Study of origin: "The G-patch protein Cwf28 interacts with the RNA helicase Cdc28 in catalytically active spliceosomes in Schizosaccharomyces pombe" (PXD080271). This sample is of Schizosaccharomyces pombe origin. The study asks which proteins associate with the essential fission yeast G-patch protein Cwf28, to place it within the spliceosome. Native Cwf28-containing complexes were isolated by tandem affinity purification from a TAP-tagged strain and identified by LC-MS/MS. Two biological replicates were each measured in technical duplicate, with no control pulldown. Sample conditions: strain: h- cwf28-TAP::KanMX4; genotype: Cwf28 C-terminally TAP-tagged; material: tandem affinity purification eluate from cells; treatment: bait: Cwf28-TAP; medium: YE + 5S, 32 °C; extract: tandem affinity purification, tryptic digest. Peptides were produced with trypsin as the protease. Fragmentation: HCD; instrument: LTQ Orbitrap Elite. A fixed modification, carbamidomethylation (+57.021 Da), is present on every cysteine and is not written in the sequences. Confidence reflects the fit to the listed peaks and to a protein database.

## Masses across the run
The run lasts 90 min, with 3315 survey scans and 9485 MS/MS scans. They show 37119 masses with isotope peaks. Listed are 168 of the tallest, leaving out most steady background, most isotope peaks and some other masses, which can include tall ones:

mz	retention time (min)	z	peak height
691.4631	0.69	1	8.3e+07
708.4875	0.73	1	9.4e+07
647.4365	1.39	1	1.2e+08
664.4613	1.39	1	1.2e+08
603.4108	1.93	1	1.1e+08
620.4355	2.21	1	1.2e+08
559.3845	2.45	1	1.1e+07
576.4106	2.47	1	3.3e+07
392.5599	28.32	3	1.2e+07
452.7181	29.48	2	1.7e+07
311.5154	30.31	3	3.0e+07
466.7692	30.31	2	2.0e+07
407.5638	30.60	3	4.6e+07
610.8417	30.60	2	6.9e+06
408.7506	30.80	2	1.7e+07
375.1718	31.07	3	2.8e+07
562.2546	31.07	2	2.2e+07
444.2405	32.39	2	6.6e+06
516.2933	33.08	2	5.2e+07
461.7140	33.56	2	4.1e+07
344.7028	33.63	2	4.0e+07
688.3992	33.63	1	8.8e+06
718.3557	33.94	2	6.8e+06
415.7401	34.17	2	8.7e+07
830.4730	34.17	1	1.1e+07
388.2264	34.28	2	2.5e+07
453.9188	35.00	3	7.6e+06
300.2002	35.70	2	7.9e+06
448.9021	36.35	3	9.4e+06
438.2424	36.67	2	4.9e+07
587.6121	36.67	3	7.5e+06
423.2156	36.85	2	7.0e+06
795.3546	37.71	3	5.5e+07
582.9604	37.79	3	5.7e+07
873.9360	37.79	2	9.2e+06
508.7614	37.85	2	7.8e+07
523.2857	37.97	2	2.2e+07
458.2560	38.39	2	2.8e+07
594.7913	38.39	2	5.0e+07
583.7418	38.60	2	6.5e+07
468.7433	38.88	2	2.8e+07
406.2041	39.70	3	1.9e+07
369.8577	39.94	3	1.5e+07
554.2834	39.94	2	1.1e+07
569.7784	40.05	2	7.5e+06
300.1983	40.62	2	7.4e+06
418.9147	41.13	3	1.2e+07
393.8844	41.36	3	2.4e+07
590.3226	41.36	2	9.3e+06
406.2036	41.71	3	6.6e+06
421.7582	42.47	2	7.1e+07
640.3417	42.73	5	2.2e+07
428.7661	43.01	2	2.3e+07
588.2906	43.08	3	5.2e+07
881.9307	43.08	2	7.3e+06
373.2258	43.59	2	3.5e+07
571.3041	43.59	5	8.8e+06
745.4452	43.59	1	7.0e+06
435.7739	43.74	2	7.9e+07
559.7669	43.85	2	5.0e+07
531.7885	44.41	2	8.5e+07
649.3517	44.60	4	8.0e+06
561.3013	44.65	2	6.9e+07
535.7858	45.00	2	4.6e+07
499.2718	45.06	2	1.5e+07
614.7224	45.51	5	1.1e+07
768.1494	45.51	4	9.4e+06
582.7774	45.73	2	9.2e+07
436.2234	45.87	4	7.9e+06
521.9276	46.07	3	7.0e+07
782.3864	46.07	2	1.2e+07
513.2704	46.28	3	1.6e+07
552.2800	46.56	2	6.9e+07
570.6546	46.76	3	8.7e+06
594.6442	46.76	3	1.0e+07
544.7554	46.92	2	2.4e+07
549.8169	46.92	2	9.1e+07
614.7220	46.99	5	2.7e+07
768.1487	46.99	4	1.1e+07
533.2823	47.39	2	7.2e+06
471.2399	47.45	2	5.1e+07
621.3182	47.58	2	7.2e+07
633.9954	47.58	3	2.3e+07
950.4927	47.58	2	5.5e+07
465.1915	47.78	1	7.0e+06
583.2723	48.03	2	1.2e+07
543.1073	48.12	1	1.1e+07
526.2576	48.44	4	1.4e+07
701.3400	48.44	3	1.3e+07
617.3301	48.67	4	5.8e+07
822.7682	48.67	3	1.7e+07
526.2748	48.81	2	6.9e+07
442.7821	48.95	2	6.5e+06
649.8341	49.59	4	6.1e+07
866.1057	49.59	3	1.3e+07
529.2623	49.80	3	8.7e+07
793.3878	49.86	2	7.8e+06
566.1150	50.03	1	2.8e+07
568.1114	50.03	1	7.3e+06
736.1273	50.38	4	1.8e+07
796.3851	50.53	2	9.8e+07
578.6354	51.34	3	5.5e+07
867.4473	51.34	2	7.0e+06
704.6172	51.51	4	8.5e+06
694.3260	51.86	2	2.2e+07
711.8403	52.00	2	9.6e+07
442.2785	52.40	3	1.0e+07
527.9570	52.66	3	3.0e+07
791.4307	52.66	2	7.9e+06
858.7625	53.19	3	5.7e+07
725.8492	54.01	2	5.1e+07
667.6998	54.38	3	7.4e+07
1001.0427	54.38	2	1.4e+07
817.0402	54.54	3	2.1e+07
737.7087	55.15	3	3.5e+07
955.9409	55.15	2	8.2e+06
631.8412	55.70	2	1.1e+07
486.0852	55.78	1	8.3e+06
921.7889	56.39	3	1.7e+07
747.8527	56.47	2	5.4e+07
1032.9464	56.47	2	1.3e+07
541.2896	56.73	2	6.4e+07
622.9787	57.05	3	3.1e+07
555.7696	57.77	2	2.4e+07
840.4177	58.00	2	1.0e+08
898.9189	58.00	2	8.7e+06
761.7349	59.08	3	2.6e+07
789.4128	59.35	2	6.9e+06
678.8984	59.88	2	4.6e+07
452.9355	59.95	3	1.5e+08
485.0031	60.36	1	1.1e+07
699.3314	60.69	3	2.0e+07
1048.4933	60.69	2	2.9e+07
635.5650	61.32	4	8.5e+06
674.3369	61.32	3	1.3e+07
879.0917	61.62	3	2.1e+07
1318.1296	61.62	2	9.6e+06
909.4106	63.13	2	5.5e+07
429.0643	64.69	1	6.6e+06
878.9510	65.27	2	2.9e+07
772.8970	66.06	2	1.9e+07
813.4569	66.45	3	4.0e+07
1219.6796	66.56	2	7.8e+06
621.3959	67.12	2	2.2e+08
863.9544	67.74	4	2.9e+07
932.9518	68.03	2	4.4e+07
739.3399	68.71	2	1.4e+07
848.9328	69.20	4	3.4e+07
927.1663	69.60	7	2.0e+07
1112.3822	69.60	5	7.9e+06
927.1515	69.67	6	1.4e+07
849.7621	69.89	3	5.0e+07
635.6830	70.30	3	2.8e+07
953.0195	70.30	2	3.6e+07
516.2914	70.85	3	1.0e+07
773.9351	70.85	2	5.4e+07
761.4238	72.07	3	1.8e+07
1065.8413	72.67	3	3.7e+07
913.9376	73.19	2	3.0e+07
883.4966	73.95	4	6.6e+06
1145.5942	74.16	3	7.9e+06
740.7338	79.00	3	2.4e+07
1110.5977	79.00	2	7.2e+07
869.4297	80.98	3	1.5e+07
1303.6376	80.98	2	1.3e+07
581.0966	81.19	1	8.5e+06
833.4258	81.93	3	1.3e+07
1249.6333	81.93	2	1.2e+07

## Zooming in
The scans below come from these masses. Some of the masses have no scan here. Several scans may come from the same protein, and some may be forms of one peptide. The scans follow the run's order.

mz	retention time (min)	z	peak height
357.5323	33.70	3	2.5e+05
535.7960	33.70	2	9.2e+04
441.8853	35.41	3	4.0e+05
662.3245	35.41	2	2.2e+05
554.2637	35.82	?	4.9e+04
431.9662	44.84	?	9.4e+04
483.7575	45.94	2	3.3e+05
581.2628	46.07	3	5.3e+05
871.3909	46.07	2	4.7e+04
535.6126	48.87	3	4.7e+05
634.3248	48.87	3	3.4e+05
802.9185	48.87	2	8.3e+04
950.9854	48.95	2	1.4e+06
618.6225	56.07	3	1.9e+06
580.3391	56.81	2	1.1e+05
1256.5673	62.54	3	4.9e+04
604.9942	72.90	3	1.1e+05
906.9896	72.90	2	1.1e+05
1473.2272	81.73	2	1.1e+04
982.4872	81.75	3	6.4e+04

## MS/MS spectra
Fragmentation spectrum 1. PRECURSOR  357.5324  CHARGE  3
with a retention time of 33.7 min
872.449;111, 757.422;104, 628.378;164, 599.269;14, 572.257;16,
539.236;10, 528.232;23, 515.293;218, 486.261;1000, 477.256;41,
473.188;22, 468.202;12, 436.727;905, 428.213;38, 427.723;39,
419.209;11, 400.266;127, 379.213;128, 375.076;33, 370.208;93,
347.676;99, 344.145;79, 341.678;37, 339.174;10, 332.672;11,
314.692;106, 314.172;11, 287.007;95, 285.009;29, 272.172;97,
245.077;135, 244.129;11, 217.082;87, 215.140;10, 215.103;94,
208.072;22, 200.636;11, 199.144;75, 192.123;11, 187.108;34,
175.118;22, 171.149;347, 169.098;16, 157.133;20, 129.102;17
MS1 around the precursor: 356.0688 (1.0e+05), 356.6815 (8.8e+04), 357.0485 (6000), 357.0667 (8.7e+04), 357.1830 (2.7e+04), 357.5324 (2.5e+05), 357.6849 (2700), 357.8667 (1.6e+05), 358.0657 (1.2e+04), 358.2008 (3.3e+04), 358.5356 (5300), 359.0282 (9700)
First choice: VVDELDKPR
Probability: 99%
Protein: Uncharacterized protein C1393.12 (SPCC1393.12, O94724)
Marked peaks: [(175.118, "y1"), (272.172, "y2"), (400.266, "y3"), (200.636, "y3^2"), (515.293, "y4"), (628.378, "y5"), (314.692, "y5^2"), (757.422, "y6"), (379.213, "y6^2"), (872.449, "y7"), (436.727, "y7^2"), (486.261, "y8^2"), (199.144, "b2"), (314.172, "b3"), (192.123, "y3-NH3^2"), (370.208, "y6-H2O^2"), (427.723, "y7-H2O^2"), (428.213, "y7-NH3^2"), (477.256, "y8-H2O^2"), (171.149, "a2"), (187.108, "int VD-CO"), (215.103, "int VD"), (217.082, "int DE-CO"), (244.129, "int DK"), (245.077, "int DE"), (344.145, "int VDE"), (473.188, "int DELD")]

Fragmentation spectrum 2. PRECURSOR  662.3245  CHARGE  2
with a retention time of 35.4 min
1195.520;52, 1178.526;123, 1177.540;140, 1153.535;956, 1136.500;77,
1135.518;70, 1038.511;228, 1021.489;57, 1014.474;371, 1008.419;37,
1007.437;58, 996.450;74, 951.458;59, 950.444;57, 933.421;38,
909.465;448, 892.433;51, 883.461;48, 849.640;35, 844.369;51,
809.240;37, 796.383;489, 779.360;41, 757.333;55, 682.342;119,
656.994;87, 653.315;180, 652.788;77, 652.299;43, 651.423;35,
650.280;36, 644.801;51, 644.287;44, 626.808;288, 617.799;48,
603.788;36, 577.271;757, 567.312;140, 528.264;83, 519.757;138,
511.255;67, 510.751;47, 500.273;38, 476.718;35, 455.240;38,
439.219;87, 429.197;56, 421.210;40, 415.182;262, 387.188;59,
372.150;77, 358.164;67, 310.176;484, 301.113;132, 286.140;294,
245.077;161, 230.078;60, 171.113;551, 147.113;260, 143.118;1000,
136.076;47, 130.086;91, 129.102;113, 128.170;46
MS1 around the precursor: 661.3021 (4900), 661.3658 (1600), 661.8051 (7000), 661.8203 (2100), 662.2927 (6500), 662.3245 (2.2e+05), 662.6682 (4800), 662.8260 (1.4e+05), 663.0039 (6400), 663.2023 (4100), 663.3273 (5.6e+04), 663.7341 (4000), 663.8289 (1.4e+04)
First choice: AVDELNDKEYK
Probability: 99%
Protein: Polyadenylate-binding protein, cytoplasmic and nuclear (pab1, P31209)
Marked peaks: [(147.113, "y1"), (310.176, "y2"), (439.219, "y3"), (567.312, "y4"), (682.342, "y5"), (796.383, "y6"), (909.465, "y7"), (455.240, "y7^2"), (1038.511, "y8"), (519.757, "y8^2"), (1153.535, "y9"), (577.271, "y9^2"), (626.808, "y10^2"), (171.113, "b2"), (286.140, "b3"), (415.182, "b4"), (528.264, "b5"), (757.333, "b7"), (1014.474, "b9"), (1177.540, "b10"), (129.102, "y1-H2O"), (130.086, "y1-NH3"), (421.210, "y3-H2O"), (779.360, "y6-NH3"), (892.433, "y7-NH3"), (1021.489, "y8-NH3"), (510.751, "y8-H2O^2"), (1135.518, "y9-H2O"), (1136.500, "y9-NH3"), (617.799, "y10-H2O^2"), (143.118, "a2"), (387.188, "a4"), (500.273, "a5"), (653.315, "p-H2O^2"), (230.078, "int ND"), (245.077, "int DE"), (136.076, "imm. Y")]

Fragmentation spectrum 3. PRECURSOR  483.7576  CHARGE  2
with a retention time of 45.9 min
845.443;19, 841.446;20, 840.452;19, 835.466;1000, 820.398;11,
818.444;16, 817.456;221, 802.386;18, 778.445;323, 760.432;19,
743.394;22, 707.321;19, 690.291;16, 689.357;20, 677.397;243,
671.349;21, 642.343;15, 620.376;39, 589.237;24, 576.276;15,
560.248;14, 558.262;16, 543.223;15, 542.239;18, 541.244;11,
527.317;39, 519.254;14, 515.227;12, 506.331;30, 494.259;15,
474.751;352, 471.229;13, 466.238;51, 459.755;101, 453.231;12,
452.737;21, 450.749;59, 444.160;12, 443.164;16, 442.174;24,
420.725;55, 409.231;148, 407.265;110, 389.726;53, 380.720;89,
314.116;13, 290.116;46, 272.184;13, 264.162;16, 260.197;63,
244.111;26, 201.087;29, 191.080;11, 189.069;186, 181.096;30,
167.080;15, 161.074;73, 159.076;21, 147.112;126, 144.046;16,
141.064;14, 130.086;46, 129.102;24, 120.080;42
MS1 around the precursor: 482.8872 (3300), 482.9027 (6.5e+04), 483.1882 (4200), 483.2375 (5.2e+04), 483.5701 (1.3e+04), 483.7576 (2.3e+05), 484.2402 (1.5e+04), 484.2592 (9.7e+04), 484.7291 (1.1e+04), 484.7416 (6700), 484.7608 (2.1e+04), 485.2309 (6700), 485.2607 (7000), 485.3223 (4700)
First choice: MGTGNVFIK
Probability: 99%
Protein: Polyadenylate-binding protein, cytoplasmic and nuclear (pab1, P31209)
Marked peaks: [(147.112, "y1"), (260.197, "y2"), (407.265, "y3"), (506.331, "y4"), (620.376, "y5"), (677.397, "y6"), (778.445, "y7"), (389.726, "y7^2"), (835.466, "y8"), (189.069, "b2"), (290.116, "b3"), (560.248, "b6"), (707.321, "b7"), (820.398, "b8"), (129.102, "y1-H2O"), (130.086, "y1-NH3"), (760.432, "y7-H2O"), (380.720, "y7-H2O^2"), (817.456, "y8-H2O"), (818.444, "y8-NH3"), (409.231, "y8-H2O^2"), (542.239, "b6-H2O"), (543.223, "b6-NH3"), (690.291, "b7-NH3"), (802.386, "b8-H2O"), (161.074, "a2"), (474.751, "p-H2O^2"), (141.064, "int GT-H2O"), (159.076, "int GT"), (120.080, "imm. F")]

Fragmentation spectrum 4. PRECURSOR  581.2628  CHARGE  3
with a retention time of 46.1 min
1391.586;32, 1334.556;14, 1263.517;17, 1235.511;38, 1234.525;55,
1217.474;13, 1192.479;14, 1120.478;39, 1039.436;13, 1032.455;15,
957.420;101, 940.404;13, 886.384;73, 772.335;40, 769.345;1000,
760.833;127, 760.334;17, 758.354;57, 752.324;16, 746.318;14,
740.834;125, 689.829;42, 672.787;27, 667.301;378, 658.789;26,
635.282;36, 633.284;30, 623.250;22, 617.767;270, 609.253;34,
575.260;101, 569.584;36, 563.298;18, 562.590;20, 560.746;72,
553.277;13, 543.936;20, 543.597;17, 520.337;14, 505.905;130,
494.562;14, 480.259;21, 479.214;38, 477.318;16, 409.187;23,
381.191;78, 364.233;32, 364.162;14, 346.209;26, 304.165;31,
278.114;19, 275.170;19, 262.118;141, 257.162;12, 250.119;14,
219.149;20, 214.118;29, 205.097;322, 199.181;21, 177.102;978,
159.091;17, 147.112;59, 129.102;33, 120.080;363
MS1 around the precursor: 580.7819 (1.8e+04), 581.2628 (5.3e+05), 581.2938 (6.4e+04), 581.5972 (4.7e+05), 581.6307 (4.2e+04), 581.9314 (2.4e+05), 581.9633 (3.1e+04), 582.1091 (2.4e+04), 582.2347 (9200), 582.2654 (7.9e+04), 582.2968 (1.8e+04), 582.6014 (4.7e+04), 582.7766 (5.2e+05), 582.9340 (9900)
First choice: GFGFVNYANHECAQK
Probability: 99%
Protein: Polyadenylate-binding protein, cytoplasmic and nuclear (pab1, P31209)
Marked peaks: [(147.112, "y1"), (275.170, "y2"), (346.209, "y3"), (635.282, "y5"), (772.335, "y6"), (886.384, "y7"), (957.420, "y8"), (479.214, "y8^2"), (1120.478, "y9"), (560.746, "y9^2"), (1234.525, "y10"), (617.767, "y10^2"), (667.301, "y11^2"), (740.834, "y12^2"), (769.345, "y13^2"), (205.097, "b2"), (262.118, "b3"), (409.187, "b4"), (129.102, "y1-H2O"), (257.162, "y2-H2O"), (609.253, "y10-NH3^2"), (658.789, "y11-NH3^2"), (760.334, "y13-H2O^2"), (760.833, "y13-NH3^2"), (177.102, "a2"), (381.191, "a4"), (575.260, "p-H2O^3"), (214.118, "int VN"), (250.119, "int NY-CO"), (278.114, "int NY"), (304.165, "int GFV"), (120.080, "imm. F")]

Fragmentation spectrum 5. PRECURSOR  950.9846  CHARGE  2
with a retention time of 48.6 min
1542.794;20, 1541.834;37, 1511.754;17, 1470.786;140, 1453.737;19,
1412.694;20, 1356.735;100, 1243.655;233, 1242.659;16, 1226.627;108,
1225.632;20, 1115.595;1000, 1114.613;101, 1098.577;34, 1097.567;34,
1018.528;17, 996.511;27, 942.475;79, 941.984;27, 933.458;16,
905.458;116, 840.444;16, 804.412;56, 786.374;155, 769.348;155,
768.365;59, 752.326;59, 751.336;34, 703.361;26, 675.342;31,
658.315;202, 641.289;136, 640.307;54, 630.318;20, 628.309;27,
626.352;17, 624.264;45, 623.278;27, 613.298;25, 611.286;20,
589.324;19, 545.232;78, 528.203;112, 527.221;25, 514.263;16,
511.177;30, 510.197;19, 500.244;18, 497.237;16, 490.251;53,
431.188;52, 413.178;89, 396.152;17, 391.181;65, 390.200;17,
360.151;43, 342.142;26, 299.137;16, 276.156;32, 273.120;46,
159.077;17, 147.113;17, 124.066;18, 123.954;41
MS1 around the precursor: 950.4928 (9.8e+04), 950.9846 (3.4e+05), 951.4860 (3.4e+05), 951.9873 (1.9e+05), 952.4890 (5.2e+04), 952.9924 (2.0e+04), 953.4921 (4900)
First choice: SANSANLQPITTNVVNEK via the M+1 peak
Probability: 90%
Protein: Pre-mRNA-splicing factor cwf28 (cwf28, O43031)
Marked peaks: [(147.113, "y1"), (276.156, "y2"), (390.200, "y3"), (1114.613, "y10"), (1242.659, "y11"), (159.077, "b2"), (273.120, "b3"), (360.151, "b4"), (431.188, "b5"), (545.232, "b6"), (658.315, "b7"), (786.374, "b8"), (996.511, "b10"), (1097.567, "b11"), (1225.632, "y11-NH3"), (342.142, "b4-H2O"), (413.178, "b5-H2O"), (527.221, "b6-H2O"), (528.203, "b6-NH3"), (640.307, "b7-H2O"), (641.289, "b7-NH3"), (768.365, "b8-H2O"), (769.348, "b8-NH3"), (630.318, "a7"), (941.984, "p-NH3^2"), (626.352, "int PITTNV"), (1098.577, "b11 iso1"), (1226.627, "y11-NH3 iso1"), (1243.655, "y11 iso1")]

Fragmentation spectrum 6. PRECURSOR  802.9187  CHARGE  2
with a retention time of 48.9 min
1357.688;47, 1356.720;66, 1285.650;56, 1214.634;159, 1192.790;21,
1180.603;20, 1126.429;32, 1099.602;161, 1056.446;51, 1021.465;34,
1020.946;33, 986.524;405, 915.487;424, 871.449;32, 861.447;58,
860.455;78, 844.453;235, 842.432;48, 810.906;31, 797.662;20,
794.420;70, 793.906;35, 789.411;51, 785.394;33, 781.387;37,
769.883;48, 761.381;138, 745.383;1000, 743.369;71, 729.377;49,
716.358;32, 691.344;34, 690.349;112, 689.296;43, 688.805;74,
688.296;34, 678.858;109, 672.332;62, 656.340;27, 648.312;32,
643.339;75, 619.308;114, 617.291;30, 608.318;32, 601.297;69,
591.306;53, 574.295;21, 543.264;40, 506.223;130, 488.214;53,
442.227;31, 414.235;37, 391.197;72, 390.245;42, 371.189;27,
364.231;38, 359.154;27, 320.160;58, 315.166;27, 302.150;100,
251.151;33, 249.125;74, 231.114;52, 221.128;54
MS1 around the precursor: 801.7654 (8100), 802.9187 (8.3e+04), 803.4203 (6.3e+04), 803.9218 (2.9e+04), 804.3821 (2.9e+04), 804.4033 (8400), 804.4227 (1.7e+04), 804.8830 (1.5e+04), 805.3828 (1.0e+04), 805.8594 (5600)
First choice: FTAADLAAVPEESRK
Probability: 99%
Protein: Polyadenylate-binding protein, cytoplasmic and nuclear (pab1, P31209)
Marked peaks: [(390.245, "y3"), (745.383, "y6"), (844.453, "y7"), (915.487, "y8"), (986.524, "y9"), (1099.602, "y10"), (1214.634, "y11"), (643.339, "y12^2"), (1356.720, "y13"), (678.858, "y13^2"), (729.377, "y14^2"), (249.125, "b2"), (320.160, "b3"), (391.197, "b4"), (506.223, "b5"), (619.308, "b6"), (690.349, "b7"), (761.381, "b8"), (860.455, "b9"), (231.114, "b2-H2O"), (302.150, "b3-H2O"), (488.214, "b5-H2O"), (601.297, "b6-H2O"), (672.332, "b7-H2O"), (743.369, "b8-H2O"), (842.432, "b9-H2O"), (221.128, "a2"), (793.906, "p-H2O^2"), (359.154, "int TAAD"), (371.189, "int AADL")]

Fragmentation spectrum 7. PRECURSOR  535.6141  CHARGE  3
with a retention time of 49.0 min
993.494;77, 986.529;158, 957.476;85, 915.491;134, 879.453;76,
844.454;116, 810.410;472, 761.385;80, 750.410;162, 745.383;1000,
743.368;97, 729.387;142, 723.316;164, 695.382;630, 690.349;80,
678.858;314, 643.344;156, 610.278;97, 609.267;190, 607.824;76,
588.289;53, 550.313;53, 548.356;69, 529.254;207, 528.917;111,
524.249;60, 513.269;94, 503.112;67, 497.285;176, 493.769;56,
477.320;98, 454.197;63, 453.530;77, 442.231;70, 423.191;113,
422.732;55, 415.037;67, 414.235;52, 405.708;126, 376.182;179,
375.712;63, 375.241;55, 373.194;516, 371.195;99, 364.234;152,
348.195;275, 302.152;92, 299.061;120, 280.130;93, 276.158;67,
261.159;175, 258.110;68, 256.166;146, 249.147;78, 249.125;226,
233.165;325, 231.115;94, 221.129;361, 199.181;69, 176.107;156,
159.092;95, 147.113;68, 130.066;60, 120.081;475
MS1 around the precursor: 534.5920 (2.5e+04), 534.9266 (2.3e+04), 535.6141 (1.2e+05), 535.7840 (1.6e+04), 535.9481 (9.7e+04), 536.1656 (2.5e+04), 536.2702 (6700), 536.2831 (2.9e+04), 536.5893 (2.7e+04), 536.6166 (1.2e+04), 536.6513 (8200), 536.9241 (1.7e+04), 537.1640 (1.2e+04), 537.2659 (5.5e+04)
The same neutral mass as scan 6, at another charge and at about the same time. Shared peaks include that scan's b8, y6, y7, y8, y9, y12^2, y13^2 and y14^2.
First choice: FTAADLAAVPEESRK
Probability: 99%
Protein: Polyadenylate-binding protein, cytoplasmic and nuclear (pab1, P31209)
Marked peaks: [(147.113, "y1"), (745.383, "y6"), (373.194, "y6^2"), (844.454, "y7"), (422.732, "y7^2"), (915.491, "y8"), (986.529, "y9"), (493.769, "y9^2"), (550.313, "y10^2"), (607.824, "y11^2"), (643.344, "y12^2"), (678.858, "y13^2"), (729.387, "y14^2"), (249.125, "b2"), (690.349, "b7"), (761.385, "b8"), (231.115, "b2-H2O"), (302.152, "b3-H2O"), (743.368, "b8-H2O"), (221.129, "a2"), (256.166, "int LAA"), (258.110, "int AAD"), (371.195, "int AADL"), (120.081, "imm. F")]

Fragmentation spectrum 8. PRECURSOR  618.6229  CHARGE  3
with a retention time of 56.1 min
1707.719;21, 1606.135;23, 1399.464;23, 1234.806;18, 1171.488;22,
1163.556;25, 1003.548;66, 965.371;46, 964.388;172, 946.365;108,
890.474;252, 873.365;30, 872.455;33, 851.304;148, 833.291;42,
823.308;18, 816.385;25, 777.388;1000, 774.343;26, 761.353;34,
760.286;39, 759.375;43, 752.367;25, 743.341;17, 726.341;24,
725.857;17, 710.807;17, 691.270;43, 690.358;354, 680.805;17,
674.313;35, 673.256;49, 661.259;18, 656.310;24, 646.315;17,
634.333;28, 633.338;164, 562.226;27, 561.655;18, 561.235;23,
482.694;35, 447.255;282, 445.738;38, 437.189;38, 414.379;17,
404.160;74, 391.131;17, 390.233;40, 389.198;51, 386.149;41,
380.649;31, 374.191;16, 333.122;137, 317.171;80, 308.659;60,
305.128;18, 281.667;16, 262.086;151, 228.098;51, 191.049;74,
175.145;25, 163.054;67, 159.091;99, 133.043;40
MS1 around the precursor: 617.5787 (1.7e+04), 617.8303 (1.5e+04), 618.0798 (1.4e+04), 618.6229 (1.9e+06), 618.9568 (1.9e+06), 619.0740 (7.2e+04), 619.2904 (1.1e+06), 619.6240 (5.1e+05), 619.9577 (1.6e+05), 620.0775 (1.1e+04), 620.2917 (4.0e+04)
First choice: unassigned

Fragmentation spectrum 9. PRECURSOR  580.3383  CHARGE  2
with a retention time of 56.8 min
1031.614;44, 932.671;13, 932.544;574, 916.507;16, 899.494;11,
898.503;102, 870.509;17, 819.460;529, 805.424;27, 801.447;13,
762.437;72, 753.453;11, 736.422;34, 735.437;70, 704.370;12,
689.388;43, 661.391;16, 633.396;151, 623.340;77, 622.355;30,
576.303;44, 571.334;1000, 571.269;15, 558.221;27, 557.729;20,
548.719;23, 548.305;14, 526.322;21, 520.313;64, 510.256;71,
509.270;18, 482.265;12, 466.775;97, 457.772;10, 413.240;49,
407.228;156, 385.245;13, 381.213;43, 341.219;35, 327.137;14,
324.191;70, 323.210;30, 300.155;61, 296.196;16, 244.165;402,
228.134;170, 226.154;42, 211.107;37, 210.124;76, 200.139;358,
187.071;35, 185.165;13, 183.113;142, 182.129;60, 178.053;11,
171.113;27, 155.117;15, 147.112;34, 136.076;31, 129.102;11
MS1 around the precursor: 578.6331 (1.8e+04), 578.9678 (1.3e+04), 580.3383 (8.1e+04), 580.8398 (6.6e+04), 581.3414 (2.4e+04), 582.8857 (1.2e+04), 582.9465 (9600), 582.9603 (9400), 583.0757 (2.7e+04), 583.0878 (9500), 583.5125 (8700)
First choice: QVLGELLYPK
Probability: 99%
Protein: Polyadenylate-binding protein, cytoplasmic and nuclear (pab1, P31209)
Marked peaks: [(147.112, "y1"), (244.165, "y2"), (407.228, "y3"), (520.313, "y4"), (633.396, "y5"), (762.437, "y6"), (819.460, "y7"), (932.544, "y8"), (466.775, "y8^2"), (1031.614, "y9"), (228.134, "b2"), (341.219, "b3"), (753.453, "b7"), (916.507, "b8"), (129.102, "y1-H2O"), (226.154, "y2-H2O"), (801.447, "y7-H2O"), (457.772, "y8-H2O^2"), (210.124, "b2-H2O"), (211.107, "b2-NH3"), (323.210, "b3-H2O"), (324.191, "b3-NH3"), (381.213, "b4-NH3"), (509.270, "b5-H2O"), (510.256, "b5-NH3"), (622.355, "b6-H2O"), (623.340, "b6-NH3"), (735.437, "b7-H2O"), (736.422, "b7-NH3"), (898.503, "b8-H2O"), (899.494, "b8-NH3"), (200.139, "a2"), (571.334, "p-H2O^2"), (171.113, "int LG"), (187.071, "int GE"), (300.155, "int LGE"), (413.240, "int LGEL"), (136.076, "imm. Y")]

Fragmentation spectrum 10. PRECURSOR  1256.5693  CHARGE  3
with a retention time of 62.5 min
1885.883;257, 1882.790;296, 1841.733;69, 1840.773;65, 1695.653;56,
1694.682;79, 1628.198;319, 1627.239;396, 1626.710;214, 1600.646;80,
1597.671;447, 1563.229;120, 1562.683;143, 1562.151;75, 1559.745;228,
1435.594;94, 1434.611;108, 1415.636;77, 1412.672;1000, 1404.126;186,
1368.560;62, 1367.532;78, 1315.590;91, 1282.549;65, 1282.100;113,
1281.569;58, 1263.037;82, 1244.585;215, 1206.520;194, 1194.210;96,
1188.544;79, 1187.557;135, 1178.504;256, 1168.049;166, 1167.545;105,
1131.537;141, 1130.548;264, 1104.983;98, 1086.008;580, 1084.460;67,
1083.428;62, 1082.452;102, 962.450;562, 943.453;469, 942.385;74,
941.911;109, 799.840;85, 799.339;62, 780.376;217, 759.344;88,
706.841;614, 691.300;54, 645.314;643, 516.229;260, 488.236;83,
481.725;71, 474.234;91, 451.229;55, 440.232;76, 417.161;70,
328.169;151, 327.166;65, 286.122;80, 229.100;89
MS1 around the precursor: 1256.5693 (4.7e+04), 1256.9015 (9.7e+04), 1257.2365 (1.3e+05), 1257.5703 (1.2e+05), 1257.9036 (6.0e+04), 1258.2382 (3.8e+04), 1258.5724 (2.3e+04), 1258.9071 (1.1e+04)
First choice: GMPMVPGHNGPMPMYPGMPTQFPAGGPAPGYPGMNAR
Probability: 90%
Protein: Polyadenylate-binding protein, cytoplasmic and nuclear (pab1, P31209)
Marked peaks: [(645.314, "y6"), (962.450, "y9"), (481.725, "y9^2"), (1130.548, "y11"), (1187.557, "y12"), (1244.585, "y13"), (1412.672, "y15"), (706.841, "y15^2"), (1559.745, "y16"), (780.376, "y16^2"), (1885.883, "y19"), (943.453, "y19^2"), (1086.008, "y22^2"), (1167.545, "y23^2"), (1281.569, "y25^2"), (1626.710, "y32^2"), (286.122, "b3"), (417.161, "b4"), (516.229, "b5"), (1206.520, "b12"), (1434.611, "b14"), (1597.671, "b15"), (799.339, "b15^2"), (1882.790, "b18"), (941.911, "b18^2"), (1104.983, "b21^2"), (1178.504, "b22^2"), (1415.636, "y28-NH3^2"), (1282.549, "b25-NH3^2"), (488.236, "a5"), (229.100, "int MP"), (327.166, "int PTQ"), (328.169, "int PMV"), (451.229, "int PAGGPA"), (474.234, "int PTQF"), (799.840, "b15^2 iso1"), (1168.049, "y23^2 iso1")]

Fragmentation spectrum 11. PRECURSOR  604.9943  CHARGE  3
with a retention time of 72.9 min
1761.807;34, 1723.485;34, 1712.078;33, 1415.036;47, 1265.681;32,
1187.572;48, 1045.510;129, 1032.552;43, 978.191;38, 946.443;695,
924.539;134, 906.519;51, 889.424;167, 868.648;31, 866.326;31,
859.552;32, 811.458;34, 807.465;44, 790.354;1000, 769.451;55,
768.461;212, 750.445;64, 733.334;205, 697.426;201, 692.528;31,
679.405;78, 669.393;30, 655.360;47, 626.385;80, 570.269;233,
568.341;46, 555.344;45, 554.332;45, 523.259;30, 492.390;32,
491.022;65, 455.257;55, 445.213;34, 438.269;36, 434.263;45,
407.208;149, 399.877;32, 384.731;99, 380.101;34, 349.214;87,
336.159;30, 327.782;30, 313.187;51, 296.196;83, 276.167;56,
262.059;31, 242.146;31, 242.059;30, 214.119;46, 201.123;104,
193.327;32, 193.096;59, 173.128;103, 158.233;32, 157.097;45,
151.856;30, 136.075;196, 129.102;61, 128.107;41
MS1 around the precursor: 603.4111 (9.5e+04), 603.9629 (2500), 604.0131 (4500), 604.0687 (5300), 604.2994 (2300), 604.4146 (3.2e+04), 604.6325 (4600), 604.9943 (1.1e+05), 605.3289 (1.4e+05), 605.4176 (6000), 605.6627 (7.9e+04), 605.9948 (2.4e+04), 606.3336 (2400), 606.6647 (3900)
First choice: VTLGALAAAVGVGYYMTR
Probability: 99%
Protein: Uncharacterized protein C1393.12 (SPCC1393.12, O94724)
Marked peaks: [(276.167, "y2"), (407.208, "y3"), (570.269, "y4"), (733.334, "y5"), (790.354, "y6"), (889.424, "y7"), (445.213, "y7^2"), (946.443, "y8"), (1045.510, "y9"), (523.259, "y9^2"), (1187.572, "y11"), (201.123, "b2"), (555.344, "b6"), (626.385, "b7"), (697.426, "b8"), (768.461, "b9"), (924.539, "b11"), (296.196, "b3-H2O"), (679.405, "b8-H2O"), (750.445, "b9-H2O"), (173.128, "a2"), (129.102, "int VG-CO"), (157.097, "int VG"), (214.119, "int AAA"), (313.187, "int GALA"), (136.075, "imm. Y")]

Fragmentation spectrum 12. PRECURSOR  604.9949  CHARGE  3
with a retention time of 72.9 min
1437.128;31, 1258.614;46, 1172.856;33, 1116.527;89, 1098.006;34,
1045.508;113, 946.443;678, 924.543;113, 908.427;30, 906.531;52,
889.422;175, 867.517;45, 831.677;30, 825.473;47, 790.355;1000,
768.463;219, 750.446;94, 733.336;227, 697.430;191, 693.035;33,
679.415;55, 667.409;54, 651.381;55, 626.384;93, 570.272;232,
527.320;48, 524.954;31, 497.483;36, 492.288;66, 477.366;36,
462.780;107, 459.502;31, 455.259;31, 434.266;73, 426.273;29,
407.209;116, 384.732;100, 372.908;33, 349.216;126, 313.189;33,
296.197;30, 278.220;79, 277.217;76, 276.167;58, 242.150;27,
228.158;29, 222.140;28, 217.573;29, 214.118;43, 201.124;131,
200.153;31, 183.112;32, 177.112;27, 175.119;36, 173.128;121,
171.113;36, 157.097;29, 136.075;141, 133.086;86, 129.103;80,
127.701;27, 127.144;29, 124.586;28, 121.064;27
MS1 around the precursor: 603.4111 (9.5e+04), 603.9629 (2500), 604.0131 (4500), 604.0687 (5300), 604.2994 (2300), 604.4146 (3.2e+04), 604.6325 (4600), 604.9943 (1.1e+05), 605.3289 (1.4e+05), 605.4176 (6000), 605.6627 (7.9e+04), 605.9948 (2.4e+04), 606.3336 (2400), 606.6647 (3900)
The same precursor as scan 11 and at about the same time. Shared peaks include that scan's y2, y3, y4, y5, y6, y7, y8 and y9.
First choice: VTLGALAAAVGVGYYMTR
Probability: 99%
Protein: Uncharacterized protein C1393.12 (SPCC1393.12, O94724)
Marked peaks: [(175.119, "y1"), (276.167, "y2"), (407.209, "y3"), (570.272, "y4"), (733.336, "y5"), (790.355, "y6"), (889.422, "y7"), (946.443, "y8"), (1045.508, "y9"), (1258.614, "y12"), (201.124, "b2"), (626.384, "b7"), (697.430, "b8"), (768.463, "b9"), (867.517, "b10"), (924.543, "b11"), (183.112, "b2-H2O"), (296.197, "b3-H2O"), (679.415, "b8-H2O"), (750.446, "b9-H2O"), (906.531, "b11-H2O"), (173.128, "a2"), (129.103, "int VG-CO"), (157.097, "int VG"), (171.113, "int LG"), (214.118, "int AAA"), (242.150, "int LGA"), (313.189, "int GALA"), (136.075, "imm. Y")]

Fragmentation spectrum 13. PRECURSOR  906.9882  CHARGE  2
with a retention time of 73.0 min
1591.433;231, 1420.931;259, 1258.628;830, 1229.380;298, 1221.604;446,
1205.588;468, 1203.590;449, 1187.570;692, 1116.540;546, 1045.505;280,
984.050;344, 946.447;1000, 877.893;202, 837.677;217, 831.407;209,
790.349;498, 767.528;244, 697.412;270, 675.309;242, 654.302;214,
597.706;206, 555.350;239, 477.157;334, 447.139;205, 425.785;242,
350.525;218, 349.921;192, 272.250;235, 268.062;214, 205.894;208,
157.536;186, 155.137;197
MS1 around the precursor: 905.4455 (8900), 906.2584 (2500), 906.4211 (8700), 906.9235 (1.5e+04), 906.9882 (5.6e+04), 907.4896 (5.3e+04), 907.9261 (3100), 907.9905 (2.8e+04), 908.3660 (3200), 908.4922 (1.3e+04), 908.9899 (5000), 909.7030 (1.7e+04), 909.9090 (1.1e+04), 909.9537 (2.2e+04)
The same neutral mass as scan 11, at another charge and at about the same time. Shared peaks include scan 11's b6, b8, y6, y8, y9 and y11.
First choice: VTLGALAAAVGVGYYMTR
Probability: 90%
Protein: Uncharacterized protein C1393.12 (SPCC1393.12, O94724)
Marked peaks: [(790.349, "y6"), (946.447, "y8"), (1045.505, "y9"), (1116.540, "y10"), (1187.570, "y11"), (1258.628, "y12"), (555.350, "b6"), (697.412, "b8")]

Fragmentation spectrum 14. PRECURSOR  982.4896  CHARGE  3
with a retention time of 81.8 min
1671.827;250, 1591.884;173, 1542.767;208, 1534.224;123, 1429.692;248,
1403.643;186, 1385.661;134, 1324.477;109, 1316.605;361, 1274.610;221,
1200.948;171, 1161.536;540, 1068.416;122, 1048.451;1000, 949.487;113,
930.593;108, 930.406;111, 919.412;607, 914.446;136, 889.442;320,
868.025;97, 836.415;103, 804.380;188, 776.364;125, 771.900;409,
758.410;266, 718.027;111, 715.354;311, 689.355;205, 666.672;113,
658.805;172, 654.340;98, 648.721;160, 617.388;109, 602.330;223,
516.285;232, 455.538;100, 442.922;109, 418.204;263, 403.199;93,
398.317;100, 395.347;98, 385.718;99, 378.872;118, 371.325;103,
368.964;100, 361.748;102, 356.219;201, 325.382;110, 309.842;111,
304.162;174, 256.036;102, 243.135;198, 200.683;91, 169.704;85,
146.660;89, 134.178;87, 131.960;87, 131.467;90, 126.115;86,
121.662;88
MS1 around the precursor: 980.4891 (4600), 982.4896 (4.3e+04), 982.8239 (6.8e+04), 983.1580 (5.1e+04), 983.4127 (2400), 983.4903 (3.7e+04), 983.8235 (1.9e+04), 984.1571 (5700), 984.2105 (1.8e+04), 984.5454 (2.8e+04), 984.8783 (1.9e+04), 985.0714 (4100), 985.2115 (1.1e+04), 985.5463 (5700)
First choice: ITGMLLEMPNSELLELLEDDSALNER
Probability: 99%
Protein: Polyadenylate-binding protein, cytoplasmic and nuclear (pab1, P31209)
Marked peaks: [(304.162, "y2"), (418.204, "y3"), (602.330, "y5"), (689.355, "y6"), (804.380, "y7"), (919.412, "y8"), (1048.451, "y9"), (1161.536, "y10"), (1274.610, "y11"), (1403.643, "y12"), (403.199, "b4"), (516.285, "b5"), (758.410, "b7"), (889.442, "b8"), (1316.605, "b12"), (1429.692, "b13"), (1542.767, "b14"), (1671.827, "b15"), (1385.661, "y12-H2O"), (914.446, "y16-H2O^2"), (243.135, "int LE"), (356.219, "int LLE"), (654.340, "int PNSELL")]

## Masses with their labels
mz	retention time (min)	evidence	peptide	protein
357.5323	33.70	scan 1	VVDELDKPR	SPCC1393.12
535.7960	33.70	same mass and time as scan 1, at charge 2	VVDELDKPR	SPCC1393.12
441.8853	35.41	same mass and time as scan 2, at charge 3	AVDELNDKEYK	pab1
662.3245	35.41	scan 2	AVDELNDKEYK	pab1
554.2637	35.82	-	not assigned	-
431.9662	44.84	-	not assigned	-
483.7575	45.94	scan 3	MGTGNVFIK	pab1
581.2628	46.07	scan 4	GFGFVNYANHECAQK	pab1
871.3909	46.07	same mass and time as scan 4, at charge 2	GFGFVNYANHECAQK	pab1
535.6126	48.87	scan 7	FTAADLAAVPEESRK	pab1
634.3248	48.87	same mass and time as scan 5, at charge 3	SANSANLQPITTNVVNEK via the M+1 peak	cwf28
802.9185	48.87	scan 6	FTAADLAAVPEESRK	pab1
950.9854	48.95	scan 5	SANSANLQPITTNVVNEK via the M+1 peak	cwf28
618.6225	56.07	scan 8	not assigned	-
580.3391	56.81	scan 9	QVLGELLYPK	pab1
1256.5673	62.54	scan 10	GMPMVPGHNGPMPMYPGMPTQFPAGGPAPGYPGMNAR	pab1
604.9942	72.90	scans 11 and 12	VTLGALAAAVGVGYYMTR	SPCC1393.12
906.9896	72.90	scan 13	VTLGALAAAVGVGYYMTR	SPCC1393.12
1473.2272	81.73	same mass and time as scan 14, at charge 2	ITGMLLEMPNSELLELLEDDSALNER	pab1
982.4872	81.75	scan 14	ITGMLLEMPNSELLELLEDDSALNER	pab1

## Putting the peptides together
- Scans 1, 11, 12 and 13: 2 peptides of Uncharacterized protein C1393.12 (SPCC1393.12, O94724). These scans cover residues 5-22 and 71-79 of its 108 residues.
- Scans 2, 3, 4, 6, 7, 9, 10 and 14: 7 peptides of Polyadenylate-binding protein, cytoplasmic and nuclear (pab1, P31209). These scans cover residues 165-173, 302-327, 499-535, 572-596 and 608-633 of its 653 residues.